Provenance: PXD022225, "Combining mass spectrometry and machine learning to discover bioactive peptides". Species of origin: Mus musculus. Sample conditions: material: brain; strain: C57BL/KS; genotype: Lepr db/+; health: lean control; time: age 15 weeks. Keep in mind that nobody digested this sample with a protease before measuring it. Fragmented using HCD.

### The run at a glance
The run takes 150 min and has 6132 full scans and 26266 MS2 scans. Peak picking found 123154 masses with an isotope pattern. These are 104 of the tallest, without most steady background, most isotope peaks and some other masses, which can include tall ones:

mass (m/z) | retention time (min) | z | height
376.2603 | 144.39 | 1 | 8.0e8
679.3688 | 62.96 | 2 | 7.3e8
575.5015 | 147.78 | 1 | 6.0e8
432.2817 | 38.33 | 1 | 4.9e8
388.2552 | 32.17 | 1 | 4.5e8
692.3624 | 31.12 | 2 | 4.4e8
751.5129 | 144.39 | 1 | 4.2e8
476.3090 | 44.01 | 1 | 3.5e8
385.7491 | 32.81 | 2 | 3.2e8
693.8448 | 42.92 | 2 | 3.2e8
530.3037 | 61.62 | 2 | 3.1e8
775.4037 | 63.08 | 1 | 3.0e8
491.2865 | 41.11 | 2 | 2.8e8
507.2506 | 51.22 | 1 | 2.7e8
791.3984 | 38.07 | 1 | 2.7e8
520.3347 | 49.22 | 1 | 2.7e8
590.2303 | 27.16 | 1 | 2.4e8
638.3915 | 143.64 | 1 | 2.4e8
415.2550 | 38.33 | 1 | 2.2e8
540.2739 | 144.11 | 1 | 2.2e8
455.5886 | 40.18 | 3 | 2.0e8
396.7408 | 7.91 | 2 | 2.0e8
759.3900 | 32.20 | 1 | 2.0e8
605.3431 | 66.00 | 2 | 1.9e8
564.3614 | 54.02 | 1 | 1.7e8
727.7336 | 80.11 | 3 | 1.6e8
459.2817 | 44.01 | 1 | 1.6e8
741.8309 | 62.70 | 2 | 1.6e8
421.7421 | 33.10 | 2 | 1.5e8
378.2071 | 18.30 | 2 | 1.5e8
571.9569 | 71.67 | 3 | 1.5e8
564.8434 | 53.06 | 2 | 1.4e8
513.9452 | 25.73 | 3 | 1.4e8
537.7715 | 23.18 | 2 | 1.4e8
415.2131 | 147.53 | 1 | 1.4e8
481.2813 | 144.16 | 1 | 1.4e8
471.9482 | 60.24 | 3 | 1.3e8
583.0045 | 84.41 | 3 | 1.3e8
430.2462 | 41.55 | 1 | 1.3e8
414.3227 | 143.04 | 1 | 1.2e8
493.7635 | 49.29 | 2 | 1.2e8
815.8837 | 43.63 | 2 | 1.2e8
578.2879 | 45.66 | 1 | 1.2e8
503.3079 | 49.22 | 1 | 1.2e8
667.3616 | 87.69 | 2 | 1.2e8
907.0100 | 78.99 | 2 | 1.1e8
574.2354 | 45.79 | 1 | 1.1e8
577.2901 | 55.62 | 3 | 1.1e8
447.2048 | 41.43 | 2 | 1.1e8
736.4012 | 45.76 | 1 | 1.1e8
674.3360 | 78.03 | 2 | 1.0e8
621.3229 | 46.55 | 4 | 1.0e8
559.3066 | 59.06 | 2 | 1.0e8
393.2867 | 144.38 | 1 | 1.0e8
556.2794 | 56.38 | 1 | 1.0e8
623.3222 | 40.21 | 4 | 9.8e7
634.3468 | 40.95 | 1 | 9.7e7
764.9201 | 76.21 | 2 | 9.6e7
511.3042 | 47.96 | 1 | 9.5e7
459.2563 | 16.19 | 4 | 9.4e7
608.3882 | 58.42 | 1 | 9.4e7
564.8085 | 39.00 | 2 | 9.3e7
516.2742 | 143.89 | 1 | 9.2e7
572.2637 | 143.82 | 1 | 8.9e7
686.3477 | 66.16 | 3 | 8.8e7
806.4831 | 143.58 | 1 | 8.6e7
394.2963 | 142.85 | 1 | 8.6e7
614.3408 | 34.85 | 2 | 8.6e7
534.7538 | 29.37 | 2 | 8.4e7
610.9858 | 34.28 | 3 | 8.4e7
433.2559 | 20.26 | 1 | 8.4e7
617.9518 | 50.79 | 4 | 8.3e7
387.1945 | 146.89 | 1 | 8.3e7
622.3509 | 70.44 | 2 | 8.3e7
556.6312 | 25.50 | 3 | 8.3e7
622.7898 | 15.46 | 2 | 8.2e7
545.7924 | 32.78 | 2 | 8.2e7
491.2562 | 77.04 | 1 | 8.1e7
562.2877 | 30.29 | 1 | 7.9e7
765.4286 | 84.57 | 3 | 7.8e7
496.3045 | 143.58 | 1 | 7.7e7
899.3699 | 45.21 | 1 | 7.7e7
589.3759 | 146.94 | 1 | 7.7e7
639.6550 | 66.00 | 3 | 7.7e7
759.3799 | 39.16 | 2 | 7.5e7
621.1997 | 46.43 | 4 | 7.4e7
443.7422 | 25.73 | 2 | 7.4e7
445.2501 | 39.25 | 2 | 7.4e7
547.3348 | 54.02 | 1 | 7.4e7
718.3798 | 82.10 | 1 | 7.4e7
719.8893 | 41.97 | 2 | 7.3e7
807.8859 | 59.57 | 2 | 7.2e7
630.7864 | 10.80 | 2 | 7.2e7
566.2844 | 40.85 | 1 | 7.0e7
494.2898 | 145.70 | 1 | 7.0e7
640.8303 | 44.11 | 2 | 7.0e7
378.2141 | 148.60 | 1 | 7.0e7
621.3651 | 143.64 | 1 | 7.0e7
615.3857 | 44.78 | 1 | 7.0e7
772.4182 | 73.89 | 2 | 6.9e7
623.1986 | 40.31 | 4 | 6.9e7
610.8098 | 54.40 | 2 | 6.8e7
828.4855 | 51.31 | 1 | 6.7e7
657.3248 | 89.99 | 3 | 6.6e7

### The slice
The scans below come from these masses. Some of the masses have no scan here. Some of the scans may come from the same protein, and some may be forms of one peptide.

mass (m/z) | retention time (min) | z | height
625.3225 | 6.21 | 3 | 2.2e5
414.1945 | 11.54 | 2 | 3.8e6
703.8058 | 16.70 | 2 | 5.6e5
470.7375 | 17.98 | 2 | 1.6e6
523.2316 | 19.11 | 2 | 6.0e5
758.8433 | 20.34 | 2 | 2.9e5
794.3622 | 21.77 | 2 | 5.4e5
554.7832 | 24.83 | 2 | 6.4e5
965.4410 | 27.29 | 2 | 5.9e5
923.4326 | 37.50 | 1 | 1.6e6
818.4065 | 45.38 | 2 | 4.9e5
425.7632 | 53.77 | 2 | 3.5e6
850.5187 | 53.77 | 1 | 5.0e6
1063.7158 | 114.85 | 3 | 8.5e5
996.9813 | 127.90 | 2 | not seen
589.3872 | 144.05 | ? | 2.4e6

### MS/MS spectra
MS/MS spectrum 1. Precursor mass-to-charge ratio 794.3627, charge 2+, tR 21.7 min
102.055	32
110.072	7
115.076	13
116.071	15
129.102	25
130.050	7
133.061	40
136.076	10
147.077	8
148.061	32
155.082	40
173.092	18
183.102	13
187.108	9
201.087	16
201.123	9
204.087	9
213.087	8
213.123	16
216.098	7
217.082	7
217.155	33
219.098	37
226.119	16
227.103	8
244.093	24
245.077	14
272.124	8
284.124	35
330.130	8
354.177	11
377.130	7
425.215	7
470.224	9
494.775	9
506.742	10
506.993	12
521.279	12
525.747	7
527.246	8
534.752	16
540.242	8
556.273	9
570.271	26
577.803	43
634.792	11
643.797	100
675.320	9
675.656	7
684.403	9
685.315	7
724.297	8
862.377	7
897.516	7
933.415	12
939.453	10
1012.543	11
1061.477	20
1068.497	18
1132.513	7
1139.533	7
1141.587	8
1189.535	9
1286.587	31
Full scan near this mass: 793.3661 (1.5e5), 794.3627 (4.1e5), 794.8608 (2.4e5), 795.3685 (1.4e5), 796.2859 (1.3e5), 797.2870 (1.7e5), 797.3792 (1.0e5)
Sequence: ATEPGAGAADKEAAEAE
Confidence in the match: 0.99
Assignments:
102.055	32	immonium E
110.072	7	none
115.076	13	none
116.071	15	none
129.102	25	none
130.050	7	y1-H2O+
133.061	40	none
136.076	10	none
147.077	8	none
148.061	32	y1+
155.082	40	b2-H2O+
173.092	18	b2+
183.102	13	none
187.108	9	none
201.087	16	y2-H2O+
201.123	9	none
204.087	9	none
213.087	8	none
213.123	16	none
216.098	7	none
217.082	7	none
217.155	33	none
219.098	37	y2+
226.119	16	int(PGA)
227.103	8	int(EP)
244.093	24	none
245.077	14	none
272.124	8	int(EAA)
284.124	35	b3-H2O+
330.130	8	y3-H2O+
354.177	11	int(PGAGA)
377.130	7	none
425.215	7	int(PGAGAA)
470.224	9	none
494.775	9	none
506.742	10	none
506.993	12	none
521.279	12	none
525.747	7	none
527.246	8	b6+
534.752	16	none
540.242	8	none
556.273	9	none
570.271	26	none
577.803	43	none
634.792	11	y14-H2O++
643.797	100	y14++
675.320	9	none
675.656	7	none
684.403	9	none
685.315	7	b15++
724.297	8	none
862.377	7	y8+
897.516	7	none
933.415	12	y9+
939.453	10	none
1012.543	11	none
1061.477	20	y11+
1068.497	18	none
1132.513	7	y12+
1139.533	7	none
1141.587	8	none
1189.535	9	y13+
1286.587	31	y14+

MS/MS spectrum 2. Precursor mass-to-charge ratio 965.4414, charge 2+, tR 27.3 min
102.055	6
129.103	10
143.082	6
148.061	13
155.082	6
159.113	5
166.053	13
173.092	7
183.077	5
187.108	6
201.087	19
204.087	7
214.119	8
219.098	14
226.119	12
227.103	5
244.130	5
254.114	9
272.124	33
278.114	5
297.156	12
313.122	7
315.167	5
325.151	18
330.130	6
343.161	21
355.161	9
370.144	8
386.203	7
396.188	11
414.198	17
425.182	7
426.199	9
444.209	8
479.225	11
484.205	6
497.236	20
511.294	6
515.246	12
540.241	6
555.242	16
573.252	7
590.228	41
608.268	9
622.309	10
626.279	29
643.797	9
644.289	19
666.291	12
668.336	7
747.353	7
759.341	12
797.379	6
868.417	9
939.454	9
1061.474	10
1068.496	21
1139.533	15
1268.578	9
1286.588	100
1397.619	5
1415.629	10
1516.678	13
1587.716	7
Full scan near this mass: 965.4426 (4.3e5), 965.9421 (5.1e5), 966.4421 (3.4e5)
Against scan 1, the neutral mass is about 342.16 Da heavier. The peaks in common include that scan's y1+, y2+, y11+, y14+ and y14++. Moved by the same mass: scan 1's b2+ to 515.246 (b6+ here).
Sequence: EAAAATEPGAGAADKEAAEAE
Confidence in the match: 0.99
Assignments:
102.055	6	a1+
129.103	10	none
143.082	6	int(AA)
148.061	13	y1+
155.082	6	int(PG)
159.113	5	none
166.053	13	none
173.092	7	a2+
183.077	5	b2-H2O+
187.108	6	none
201.087	19	b2+
204.087	7	none
214.119	8	int(AAA)
219.098	14	y2+
226.119	12	int(PGA)
227.103	5	int(EP)
244.130	5	a3+
254.114	9	b3-H2O+
272.124	33	b3+
278.114	5	none
297.156	12	none
313.122	7	none
315.167	5	a4+
325.151	18	b4-H2O+
330.130	6	y3-H2O+
343.161	21	b4+
355.161	9	int(EPGA)
370.144	8	none
386.203	7	a5+
396.188	11	b5-H2O+
414.198	17	b5+
425.182	7	none
426.199	9	none
444.209	8	int(ADKE)
479.225	11	none
484.205	6	none
497.236	20	b6-H2O+
511.294	6	none
515.246	12	b6+
540.241	6	none
555.242	16	none
573.252	7	none
590.228	41	none
608.268	9	none
622.309	10	none
626.279	29	b7-H2O+
643.797	9	y14++
644.289	19	b7+
666.291	12	none
668.336	7	none
747.353	7	y7+
759.341	12	none
797.379	6	none
868.417	9	none
939.454	9	none
1061.474	10	y11+
1068.496	21	b13+
1139.533	15	none
1268.578	9	y14-H2O+
1286.588	100	y14+
1397.619	5	y15-H2O+
1415.629	10	y15+
1516.678	13	y16+
1587.716	7	y17+

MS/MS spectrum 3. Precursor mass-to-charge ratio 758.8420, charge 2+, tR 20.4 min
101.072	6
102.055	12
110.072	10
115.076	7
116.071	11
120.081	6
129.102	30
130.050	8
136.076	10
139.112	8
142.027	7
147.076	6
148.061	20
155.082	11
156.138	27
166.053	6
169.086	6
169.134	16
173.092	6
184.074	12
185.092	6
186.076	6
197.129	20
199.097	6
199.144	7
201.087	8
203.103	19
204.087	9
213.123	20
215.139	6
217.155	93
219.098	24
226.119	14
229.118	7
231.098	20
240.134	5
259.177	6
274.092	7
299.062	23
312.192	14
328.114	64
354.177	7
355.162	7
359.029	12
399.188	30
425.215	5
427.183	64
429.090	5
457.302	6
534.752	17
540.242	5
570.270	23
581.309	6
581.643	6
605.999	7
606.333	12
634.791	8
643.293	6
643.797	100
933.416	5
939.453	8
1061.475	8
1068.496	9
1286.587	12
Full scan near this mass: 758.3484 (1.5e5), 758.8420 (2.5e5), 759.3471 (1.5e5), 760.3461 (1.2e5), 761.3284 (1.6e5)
Against scan 1, the neutral mass is about 71.04 Da lighter. Recurring here: that scan's y1+, y2+, y9+, y11+, y14+ and y14++.
Sequence: TEPGAGAADKEAAEAE
Confidence in the match: 0.90
Assignments:
101.072	6	none
102.055	12	immonium E
110.072	10	none
115.076	7	none
116.071	11	none
120.081	6	none
129.102	30	none
130.050	8	y1-H2O+
136.076	10	none
139.112	8	none
142.027	7	none
147.076	6	none
148.061	20	y1+
155.082	11	none
156.138	27	none
166.053	6	none
169.086	6	none
169.134	16	none
173.092	6	none
184.074	12	none
185.092	6	none
186.076	6	none
197.129	20	none
199.097	6	none
199.144	7	none
201.087	8	y2-H2O+
203.103	19	a2+
204.087	9	none
213.123	20	none
215.139	6	none
217.155	93	none
219.098	24	y2+
226.119	14	int(PGA)
229.118	7	none
231.098	20	b2+
240.134	5	none
259.177	6	none
274.092	7	none
299.062	23	none
312.192	14	none
328.114	64	none
354.177	7	int(PGAGA)
355.162	7	int(EPGA)
359.029	12	none
399.188	30	none
425.215	5	int(PGAGAA)
427.183	64	none
429.090	5	none
457.302	6	none
534.752	17	none
540.242	5	none
570.270	23	none
581.309	6	none
581.643	6	none
605.999	7	none
606.333	12	none
634.791	8	y14-H2O++
643.293	6	none
643.797	100	y14++
933.416	5	y9+
939.453	8	none
1061.475	8	y11+
1068.496	9	none
1286.587	12	y14+

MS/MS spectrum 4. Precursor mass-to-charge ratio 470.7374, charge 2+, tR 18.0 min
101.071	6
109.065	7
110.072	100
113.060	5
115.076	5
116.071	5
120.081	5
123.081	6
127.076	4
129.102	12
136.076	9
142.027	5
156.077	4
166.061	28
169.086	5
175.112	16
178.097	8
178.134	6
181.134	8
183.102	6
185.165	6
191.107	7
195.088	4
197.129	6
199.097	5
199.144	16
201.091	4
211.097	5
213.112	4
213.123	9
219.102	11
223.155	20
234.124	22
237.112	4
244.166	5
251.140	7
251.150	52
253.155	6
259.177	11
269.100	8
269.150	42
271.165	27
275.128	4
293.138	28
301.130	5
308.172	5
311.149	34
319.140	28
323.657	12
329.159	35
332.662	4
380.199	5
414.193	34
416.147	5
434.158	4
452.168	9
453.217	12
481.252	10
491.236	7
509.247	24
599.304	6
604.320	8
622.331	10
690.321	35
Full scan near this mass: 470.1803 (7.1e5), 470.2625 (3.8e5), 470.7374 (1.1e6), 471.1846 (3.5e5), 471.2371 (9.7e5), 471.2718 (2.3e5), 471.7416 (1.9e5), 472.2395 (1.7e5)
Sequence: LHGGGSLHY
Confidence in the match: 0.98
Assignments:
101.071	6	none
109.065	7	none
110.072	100	immonium H
113.060	5	none
115.076	5	none
116.071	5	none
120.081	5	none
123.081	6	none
127.076	4	none
129.102	12	none
136.076	9	immonium Y
142.027	5	none
156.077	4	none
166.061	28	none
169.086	5	none
175.112	16	none
178.097	8	none
178.134	6	none
181.134	8	none
183.102	6	b4++
185.165	6	none
191.107	7	none
195.088	4	int(HG)
197.129	6	none
199.097	5	none
199.144	16	none
201.091	4	none
211.097	5	none
213.112	4	none
213.123	9	none
219.102	11	none
223.155	20	a2+
234.124	22	none
237.112	4	none
244.166	5	none
251.140	7	none
251.150	52	b2+
253.155	6	none
259.177	11	none
269.100	8	none
269.150	42	none
271.165	27	none
275.128	4	none
293.138	28	none
301.130	5	y2-H2O+
308.172	5	b3+
311.149	34	none
319.140	28	y2+
323.657	12	none
329.159	35	none
332.662	4	none
380.199	5	b8++
414.193	34	y8++
416.147	5	none
434.158	4	none
452.168	9	none
453.217	12	none
481.252	10	a6+
491.236	7	b6-H2O+
509.247	24	b6+
599.304	6	none
604.320	8	b7-H2O+
622.331	10	b7+
690.321	35	y7+

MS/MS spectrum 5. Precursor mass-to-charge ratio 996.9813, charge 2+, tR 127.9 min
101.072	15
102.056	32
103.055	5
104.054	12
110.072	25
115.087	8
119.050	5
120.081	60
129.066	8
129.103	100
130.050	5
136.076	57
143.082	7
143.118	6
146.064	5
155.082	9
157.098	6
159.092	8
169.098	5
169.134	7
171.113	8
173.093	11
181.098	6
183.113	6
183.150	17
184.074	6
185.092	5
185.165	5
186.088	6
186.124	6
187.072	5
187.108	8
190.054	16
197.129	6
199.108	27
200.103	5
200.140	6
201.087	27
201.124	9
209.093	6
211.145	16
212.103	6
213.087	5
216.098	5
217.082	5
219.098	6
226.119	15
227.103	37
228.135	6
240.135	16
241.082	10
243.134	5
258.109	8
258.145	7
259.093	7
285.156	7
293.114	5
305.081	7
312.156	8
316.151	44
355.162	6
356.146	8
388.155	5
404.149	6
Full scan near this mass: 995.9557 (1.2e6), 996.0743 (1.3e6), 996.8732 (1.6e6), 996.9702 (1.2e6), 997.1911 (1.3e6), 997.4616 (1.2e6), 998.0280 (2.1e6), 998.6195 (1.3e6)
Sequence: not identified

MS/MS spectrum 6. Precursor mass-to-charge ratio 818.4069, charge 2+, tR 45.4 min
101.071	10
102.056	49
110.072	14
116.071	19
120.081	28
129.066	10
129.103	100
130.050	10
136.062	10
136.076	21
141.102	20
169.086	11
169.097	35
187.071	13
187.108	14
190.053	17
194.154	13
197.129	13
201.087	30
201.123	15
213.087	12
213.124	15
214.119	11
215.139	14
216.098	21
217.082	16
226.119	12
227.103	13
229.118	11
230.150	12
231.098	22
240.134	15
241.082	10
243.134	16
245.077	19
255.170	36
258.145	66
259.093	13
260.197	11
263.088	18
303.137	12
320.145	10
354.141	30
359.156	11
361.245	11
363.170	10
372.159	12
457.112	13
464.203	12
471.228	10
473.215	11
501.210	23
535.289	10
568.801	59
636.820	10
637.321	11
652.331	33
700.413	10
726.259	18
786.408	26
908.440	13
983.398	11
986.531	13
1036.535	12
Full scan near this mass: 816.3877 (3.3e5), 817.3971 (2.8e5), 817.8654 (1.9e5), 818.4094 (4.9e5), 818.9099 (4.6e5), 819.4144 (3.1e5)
Sequence: [Gln->pyro-Glu]-QNAGFVKSPM[Oxidation]SETKL
Confidence in the match: 0.90
Assignments:
101.071	10	immonium Q
102.056	49	immonium E
110.072	14	none
116.071	19	none
120.081	28	immonium F
129.066	10	none
129.103	100	none
130.050	10	none
136.062	10	none
136.076	21	none
141.102	20	none
169.086	11	none
169.097	35	none
187.071	13	none
187.108	14	none
190.053	17	none
194.154	13	none
197.129	13	none
201.087	30	none
201.123	15	none
213.087	12	none
213.124	15	none
214.119	11	none
215.139	14	none
216.098	21	none
217.082	16	none
226.119	12	none
227.103	13	none
229.118	11	none
230.150	12	none
231.098	22	none
240.134	15	none
241.082	10	none
243.134	16	none
245.077	19	none
255.170	36	none
258.145	66	none
259.093	13	none
260.197	11	y2+
263.088	18	none
303.137	12	none
320.145	10	none
354.141	30	b4+
359.156	11	none
361.245	11	y3+
363.170	10	none
372.159	12	none
457.112	13	none
464.203	12	none
471.228	10	none
473.215	11	a5+
501.210	23	b5+
535.289	10	none
568.801	59	none
636.820	10	none
637.321	11	none
652.331	33	none
700.413	10	none
726.259	18	none
786.408	26	parent-CH4SO++
908.440	13	y8+
983.398	11	none
986.531	13	none
1036.535	12	y9+

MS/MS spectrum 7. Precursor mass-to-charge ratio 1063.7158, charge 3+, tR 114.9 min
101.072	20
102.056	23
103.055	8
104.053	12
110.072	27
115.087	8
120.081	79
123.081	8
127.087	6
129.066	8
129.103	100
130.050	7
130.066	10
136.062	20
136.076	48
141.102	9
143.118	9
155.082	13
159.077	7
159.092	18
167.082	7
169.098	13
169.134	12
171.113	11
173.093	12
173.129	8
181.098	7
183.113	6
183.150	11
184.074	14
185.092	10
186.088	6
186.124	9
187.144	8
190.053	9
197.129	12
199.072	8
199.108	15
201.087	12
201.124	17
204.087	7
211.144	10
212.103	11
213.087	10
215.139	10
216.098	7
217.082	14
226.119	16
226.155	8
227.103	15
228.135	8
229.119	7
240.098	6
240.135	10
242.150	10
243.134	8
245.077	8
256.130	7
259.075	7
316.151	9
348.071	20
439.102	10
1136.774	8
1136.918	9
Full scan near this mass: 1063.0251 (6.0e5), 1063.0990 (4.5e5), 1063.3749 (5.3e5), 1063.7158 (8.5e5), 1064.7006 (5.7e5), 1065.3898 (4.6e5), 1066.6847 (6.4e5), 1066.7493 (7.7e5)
Sequence: unassigned

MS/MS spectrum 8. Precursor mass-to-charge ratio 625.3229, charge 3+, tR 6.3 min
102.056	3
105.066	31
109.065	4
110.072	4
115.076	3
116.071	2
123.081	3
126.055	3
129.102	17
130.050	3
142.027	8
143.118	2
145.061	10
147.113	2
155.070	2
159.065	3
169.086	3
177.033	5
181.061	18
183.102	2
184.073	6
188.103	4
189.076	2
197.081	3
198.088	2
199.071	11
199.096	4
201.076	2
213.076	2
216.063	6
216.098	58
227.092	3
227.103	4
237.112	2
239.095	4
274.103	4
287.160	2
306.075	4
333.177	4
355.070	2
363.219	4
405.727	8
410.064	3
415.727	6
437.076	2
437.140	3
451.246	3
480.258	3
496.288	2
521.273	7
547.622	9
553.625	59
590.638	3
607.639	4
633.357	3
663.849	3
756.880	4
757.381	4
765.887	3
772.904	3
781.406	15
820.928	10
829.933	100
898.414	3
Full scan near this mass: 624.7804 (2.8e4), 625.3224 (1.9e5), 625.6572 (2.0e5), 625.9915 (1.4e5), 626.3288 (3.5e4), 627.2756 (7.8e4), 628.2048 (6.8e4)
Sequence: SQPPEKTTEDKATKGEK
Confidence in the match: 0.90
Assignments:
102.056	3	immonium E
105.066	31	none
109.065	4	none
110.072	4	none
115.076	3	none
116.071	2	none
123.081	3	none
126.055	3	none
129.102	17	y1-H2O+
130.050	3	none
142.027	8	none
143.118	2	none
145.061	10	none
147.113	2	y1+
155.070	2	none
159.065	3	none
169.086	3	none
177.033	5	none
181.061	18	none
183.102	2	none
184.073	6	none
188.103	4	a2+
189.076	2	none
197.081	3	none
198.088	2	b2-H2O+
199.071	11	b2-NH3+
199.096	4	none
201.076	2	none
213.076	2	none
216.063	6	none
216.098	58	b2+
227.092	3	none
227.103	4	int(PE)
237.112	2	none
239.095	4	none
274.103	4	none
287.160	2	none
306.075	4	none
333.177	4	y3+
355.070	2	none
363.219	4	none
405.727	8	none
410.064	3	none
415.727	6	none
437.076	2	none
437.140	3	none
451.246	3	none
480.258	3	none
496.288	2	none
521.273	7	y14+++
547.622	9	none
553.625	59	y15+++
590.638	3	none
607.639	4	none
633.357	3	y6+
663.849	3	none
756.880	4	none
757.381	4	none
765.887	3	none
772.904	3	none
781.406	15	y14++
820.928	10	y15-H2O++
829.933	100	y15++
898.414	3	none

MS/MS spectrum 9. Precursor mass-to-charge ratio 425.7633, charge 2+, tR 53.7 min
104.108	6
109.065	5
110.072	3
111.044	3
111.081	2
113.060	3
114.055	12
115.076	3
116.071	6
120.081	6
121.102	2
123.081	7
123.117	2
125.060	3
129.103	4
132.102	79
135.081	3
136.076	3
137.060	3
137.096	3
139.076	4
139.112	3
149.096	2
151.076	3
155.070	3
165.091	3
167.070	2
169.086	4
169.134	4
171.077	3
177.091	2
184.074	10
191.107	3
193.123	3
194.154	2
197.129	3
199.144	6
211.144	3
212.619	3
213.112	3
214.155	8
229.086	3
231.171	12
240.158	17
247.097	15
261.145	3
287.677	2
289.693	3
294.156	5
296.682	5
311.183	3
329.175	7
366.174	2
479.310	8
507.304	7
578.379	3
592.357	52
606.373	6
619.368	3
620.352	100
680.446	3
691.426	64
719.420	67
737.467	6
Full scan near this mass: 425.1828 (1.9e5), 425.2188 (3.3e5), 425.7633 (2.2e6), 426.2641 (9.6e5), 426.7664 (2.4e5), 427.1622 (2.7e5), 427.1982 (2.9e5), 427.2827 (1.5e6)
Sequence: [Acetyl]-AGPRPVVL
Confidence in the match: 0.99
Assignments:
104.108	6	none
109.065	5	none
110.072	3	none
111.044	3	none
111.081	2	none
113.060	3	none
114.055	12	b1+
115.076	3	none
116.071	6	none
120.081	6	none
121.102	2	none
123.081	7	none
123.117	2	none
125.060	3	none
129.103	4	none
132.102	79	y1+
135.081	3	none
136.076	3	none
137.060	3	none
137.096	3	none
139.076	4	none
139.112	3	none
149.096	2	none
151.076	3	none
155.070	3	none
165.091	3	none
167.070	2	none
169.086	4	none
169.134	4	int(PV-CO)
171.077	3	b2+
177.091	2	none
184.074	10	none
191.107	3	none
193.123	3	none
194.154	2	none
197.129	3	int(PV)
199.144	6	int(VV)
211.144	3	none
212.619	3	b4++
213.112	3	none
214.155	8	none
229.086	3	none
231.171	12	y2+
240.158	17	none
247.097	15	none
261.145	3	b5++
287.677	2	none
289.693	3	none
294.156	5	none
296.682	5	none
311.183	3	int(GPR)
329.175	7	none
366.174	2	none
479.310	8	none
507.304	7	none
578.379	3	none
592.357	52	a6+
606.373	6	none
619.368	3	none
620.352	100	b6+
680.446	3	y6+
691.426	64	a7+
719.420	67	b7+
737.467	6	y7+

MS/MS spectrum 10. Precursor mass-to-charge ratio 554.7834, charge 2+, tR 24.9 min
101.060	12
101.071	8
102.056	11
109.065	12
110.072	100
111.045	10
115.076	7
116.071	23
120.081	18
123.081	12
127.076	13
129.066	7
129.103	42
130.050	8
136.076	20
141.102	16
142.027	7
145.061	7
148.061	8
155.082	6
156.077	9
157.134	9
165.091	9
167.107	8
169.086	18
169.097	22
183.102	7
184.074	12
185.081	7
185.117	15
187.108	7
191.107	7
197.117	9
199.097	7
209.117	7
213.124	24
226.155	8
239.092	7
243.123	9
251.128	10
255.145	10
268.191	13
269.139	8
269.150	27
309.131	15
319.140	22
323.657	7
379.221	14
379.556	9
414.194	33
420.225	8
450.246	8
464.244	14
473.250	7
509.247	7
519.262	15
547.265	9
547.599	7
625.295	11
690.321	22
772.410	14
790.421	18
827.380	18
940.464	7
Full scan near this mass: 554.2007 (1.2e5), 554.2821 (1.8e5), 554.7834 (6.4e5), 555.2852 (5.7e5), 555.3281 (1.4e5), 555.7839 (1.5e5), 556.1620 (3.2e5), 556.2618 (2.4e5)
Compared with scan 4, this peptide measures about 168.09 Da heavier. Shared peaks include scan 4's y2+, y7+ and y8++. Shifted by that mass, divided by the ion's charge: scan 4's b7+ to 790.421 (b9+ here), b8++ to 464.244 (b10++ here).
Sequence: APLHGGGSLHY
Confidence in the match: 0.99
Assignments:
101.060	12	none
101.071	8	none
102.056	11	none
109.065	12	none
110.072	100	immonium H
111.045	10	none
115.076	7	none
116.071	23	none
120.081	18	none
123.081	12	none
127.076	13	none
129.066	7	none
129.103	42	none
130.050	8	none
136.076	20	immonium Y
141.102	16	a2+
142.027	7	none
145.061	7	none
148.061	8	none
155.082	6	none
156.077	9	none
157.134	9	none
165.091	9	none
167.107	8	none
169.086	18	none
169.097	22	b2+
183.102	7	none
184.074	12	none
185.081	7	none
185.117	15	none
187.108	7	none
191.107	7	none
197.117	9	none
199.097	7	none
209.117	7	none
213.124	24	none
226.155	8	none
239.092	7	none
243.123	9	none
251.128	10	none
255.145	10	none
268.191	13	none
269.139	8	none
269.150	27	none
309.131	15	int(HGGG)
319.140	22	y2+
323.657	7	none
379.221	14	none
379.556	9	none
414.194	33	y8++
420.225	8	none
450.246	8	none
464.244	14	b10++
473.250	7	none
509.247	7	none
519.262	15	none
547.265	9	none
547.599	7	none
625.295	11	none
690.321	22	y7+
772.410	14	b9-H2O+
790.421	18	b9+
827.380	18	y8+
940.464	7	y9+

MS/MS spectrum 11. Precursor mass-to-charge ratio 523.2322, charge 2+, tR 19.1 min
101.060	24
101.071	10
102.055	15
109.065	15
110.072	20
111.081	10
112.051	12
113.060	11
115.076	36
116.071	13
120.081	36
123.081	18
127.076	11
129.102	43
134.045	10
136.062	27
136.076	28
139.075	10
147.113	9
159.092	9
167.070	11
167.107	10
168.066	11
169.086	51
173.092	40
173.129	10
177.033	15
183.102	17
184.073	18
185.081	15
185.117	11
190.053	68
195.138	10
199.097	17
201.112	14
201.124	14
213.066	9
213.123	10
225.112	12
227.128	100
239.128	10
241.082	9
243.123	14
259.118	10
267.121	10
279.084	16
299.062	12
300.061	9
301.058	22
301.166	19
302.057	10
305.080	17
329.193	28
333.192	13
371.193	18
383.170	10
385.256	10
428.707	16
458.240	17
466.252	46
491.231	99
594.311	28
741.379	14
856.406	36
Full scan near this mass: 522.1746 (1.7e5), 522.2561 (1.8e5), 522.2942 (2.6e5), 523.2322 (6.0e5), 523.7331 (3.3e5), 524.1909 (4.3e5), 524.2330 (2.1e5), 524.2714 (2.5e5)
Sequence: [Acetyl]-M[Oxidation]DFQHRPG
Confidence in the match: 0.99
Assignments:
101.060	24	none
101.071	10	immonium Q
102.055	15	none
109.065	15	none
110.072	20	immonium H
111.081	10	none
112.051	12	none
113.060	11	none
115.076	36	none
116.071	13	none
120.081	36	immonium F
123.081	18	none
127.076	11	none
129.102	43	none
134.045	10	none
136.062	27	none
136.076	28	none
139.075	10	none
147.113	9	none
159.092	9	none
167.070	11	none
167.107	10	none
168.066	11	none
169.086	51	none
173.092	40	y2+
173.129	10	none
177.033	15	none
183.102	17	none
184.073	18	none
185.081	15	none
185.117	11	none
190.053	68	b1+
195.138	10	none
199.097	17	none
201.112	14	none
201.124	14	none
213.066	9	none
213.123	10	none
225.112	12	none
227.128	100	none
239.128	10	none
241.082	9	b2-CH4SO+
243.123	14	none
259.118	10	none
267.121	10	none
279.084	16	none
299.062	12	none
300.061	9	none
301.058	22	none
301.166	19	none
302.057	10	none
305.080	17	b2+
329.193	28	y3+
333.192	13	none
371.193	18	y6++
383.170	10	none
385.256	10	none
428.707	16	y7++
458.240	17	none
466.252	46	y4+
491.231	99	parent-CH4SO++
594.311	28	y5+
741.379	14	y6+
856.406	36	y7+

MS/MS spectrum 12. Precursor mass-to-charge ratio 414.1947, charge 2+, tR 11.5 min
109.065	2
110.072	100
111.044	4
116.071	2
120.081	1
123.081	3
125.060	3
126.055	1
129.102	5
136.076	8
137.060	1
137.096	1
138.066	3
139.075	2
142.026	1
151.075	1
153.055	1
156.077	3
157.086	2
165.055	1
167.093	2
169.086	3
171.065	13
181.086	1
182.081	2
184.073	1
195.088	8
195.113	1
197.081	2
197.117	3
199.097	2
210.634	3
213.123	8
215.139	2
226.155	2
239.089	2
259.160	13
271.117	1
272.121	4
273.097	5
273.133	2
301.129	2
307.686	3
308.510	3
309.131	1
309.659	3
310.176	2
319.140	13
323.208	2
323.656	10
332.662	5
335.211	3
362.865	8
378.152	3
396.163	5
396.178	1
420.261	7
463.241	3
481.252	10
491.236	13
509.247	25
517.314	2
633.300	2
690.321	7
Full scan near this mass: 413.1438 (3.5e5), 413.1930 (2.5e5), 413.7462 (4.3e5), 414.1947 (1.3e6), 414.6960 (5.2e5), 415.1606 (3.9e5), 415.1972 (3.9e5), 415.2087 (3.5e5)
Against scan 4, this peptide measures about 113.09 Da lighter. The peaks in common include scan 4's y2+ and y7+. Moved by the same mass, divided by the ion's charge: that scan's b3+ to 195.088 (b2+ here), b6+ to 396.163 (b5+ here), b7+ to 509.247 (b6+ here), b8++ to 323.656 (b7++ here).
Sequence: HGGGSLHY
Confidence in the match: 0.99
Assignments:
109.065	2	none
110.072	100	immonium H
111.044	4	none
116.071	2	none
120.081	1	none
123.081	3	none
125.060	3	none
126.055	1	none
129.102	5	none
136.076	8	immonium Y
137.060	1	none
137.096	1	none
138.066	3	none
139.075	2	none
142.026	1	none
151.075	1	none
153.055	1	none
156.077	3	none
157.086	2	none
165.055	1	none
167.093	2	a2+
169.086	3	none
171.065	13	none
181.086	1	none
182.081	2	y1+
184.073	1	none
195.088	8	b2+
195.113	1	none
197.081	2	none
197.117	3	none
199.097	2	none
210.634	3	none
213.123	8	none
215.139	2	none
226.155	2	none
239.089	2	none
259.160	13	none
271.117	1	none
272.121	4	none
273.097	5	none
273.133	2	none
301.129	2	y2-H2O+
307.686	3	none
308.510	3	none
309.131	1	b4+
309.659	3	none
310.176	2	none
319.140	13	y2+
323.208	2	none
323.656	10	b7++
332.662	5	none
335.211	3	none
362.865	8	none
378.152	3	b5-H2O+
396.163	5	b5+
396.178	1	none
420.261	7	none
463.241	3	none
481.252	10	a6+
491.236	13	b6-H2O+
509.247	25	b6+
517.314	2	none
633.300	2	y6+
690.321	7	y7+

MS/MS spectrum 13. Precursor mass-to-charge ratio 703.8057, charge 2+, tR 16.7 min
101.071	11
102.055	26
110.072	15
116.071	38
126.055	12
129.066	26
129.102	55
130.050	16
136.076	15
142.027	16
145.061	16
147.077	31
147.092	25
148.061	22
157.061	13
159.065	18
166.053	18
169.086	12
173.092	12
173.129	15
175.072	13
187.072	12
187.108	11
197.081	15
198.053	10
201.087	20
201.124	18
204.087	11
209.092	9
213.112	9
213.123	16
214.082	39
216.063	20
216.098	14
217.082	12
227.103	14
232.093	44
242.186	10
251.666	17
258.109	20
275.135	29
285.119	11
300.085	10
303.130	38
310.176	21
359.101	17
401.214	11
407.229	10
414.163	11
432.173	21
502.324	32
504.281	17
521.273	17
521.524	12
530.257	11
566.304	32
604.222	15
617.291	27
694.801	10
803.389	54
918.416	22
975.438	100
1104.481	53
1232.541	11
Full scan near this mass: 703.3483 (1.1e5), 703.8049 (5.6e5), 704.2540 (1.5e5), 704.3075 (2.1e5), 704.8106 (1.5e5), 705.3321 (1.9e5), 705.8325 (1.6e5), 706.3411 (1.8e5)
Sequence: SSGAEGDVSSEREP
Confidence in the match: 0.99
Assignments:
101.071	11	int(GA-CO)
102.055	26	immonium E
110.072	15	none
116.071	38	y1+
126.055	12	none
129.066	26	int(GA)
129.102	55	none
130.050	16	none
136.076	15	none
142.027	16	none
145.061	16	int(SG)
147.077	31	a2+
147.092	25	none
148.061	22	none
157.061	13	b2-H2O+
159.065	18	none
166.053	18	none
169.086	12	none
173.092	12	int(AE-CO)
173.129	15	none
175.072	13	b2+
187.072	12	int(EG)
187.108	11	int(VS)
197.081	15	none
198.053	10	none
201.087	20	int(AE)
201.124	18	none
204.087	11	none
209.092	9	none
213.112	9	none
213.123	16	none
214.082	39	b3-H2O+
216.063	20	none
216.098	14	int(SGA)
217.082	12	int(SE)
227.103	14	y2-H2O+
232.093	44	b3+
242.186	10	none
251.666	17	none
258.109	20	int(GAE)
275.135	29	a4+
285.119	11	b4-H2O+
300.085	10	none
303.130	38	b4+
310.176	21	none
359.101	17	none
401.214	11	y3+
407.229	10	none
414.163	11	b5-H2O+
432.173	21	b5+
502.324	32	none
504.281	17	none
521.273	17	none
521.524	12	none
530.257	11	y4+
566.304	32	none
604.222	15	b7+
617.291	27	y5+
694.801	10	parent-H2O++
803.389	54	y7+
918.416	22	y8+
975.438	100	y9+
1104.481	53	y10+
1232.541	11	y12+

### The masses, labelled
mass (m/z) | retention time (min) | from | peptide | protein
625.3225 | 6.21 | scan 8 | SQPPEKTTEDKATKGEK | Nefh
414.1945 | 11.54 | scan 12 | HGGGSLHY | Nefh
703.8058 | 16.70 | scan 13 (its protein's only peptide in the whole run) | SSGAEGDVSSEREP | Dtd1 (rests on one peptide)
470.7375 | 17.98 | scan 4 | LHGGGSLHY | Nefh
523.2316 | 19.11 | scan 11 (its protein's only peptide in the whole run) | [Acetyl]-M[Oxidation]DFQHRPG | Sf3a2 (rests on one peptide)
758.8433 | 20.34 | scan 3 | TEPGAGAADKEAAEAE | Marcks
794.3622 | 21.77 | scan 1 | ATEPGAGAADKEAAEAE | Marcks
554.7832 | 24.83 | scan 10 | APLHGGGSLHY | Nefh
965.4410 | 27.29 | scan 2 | EAAAATEPGAGAADKEAAEAE | Marcks
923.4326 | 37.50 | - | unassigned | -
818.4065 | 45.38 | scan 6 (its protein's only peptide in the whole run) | [Gln->pyro-Glu]-QNAGFVKSPM[Oxidation]SETKL | Nptn (rests on one peptide)
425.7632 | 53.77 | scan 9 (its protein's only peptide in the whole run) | [Acetyl]-AGPRPVVL | Guk1 (rests on one peptide)
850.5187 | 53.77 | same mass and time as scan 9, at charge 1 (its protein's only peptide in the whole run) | [Acetyl]-AGPRPVVL | Guk1 (rests on one peptide)
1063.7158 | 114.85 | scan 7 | unassigned | -
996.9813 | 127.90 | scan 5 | unassigned | -
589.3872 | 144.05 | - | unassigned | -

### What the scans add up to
- Scans 1, 2 and 3: 3 peptides of Myristoylated alanine-rich C-kinase substrate (Marcks, P26645). These scans cover residues 87-107 of its 309 residues.
- Scans 4, 8, 10 and 12: 4 peptides of Neurofilament heavy polypeptide (Nefh, P19246). These scans cover residues 16-26 and 1074-1090 of its 1090 residues.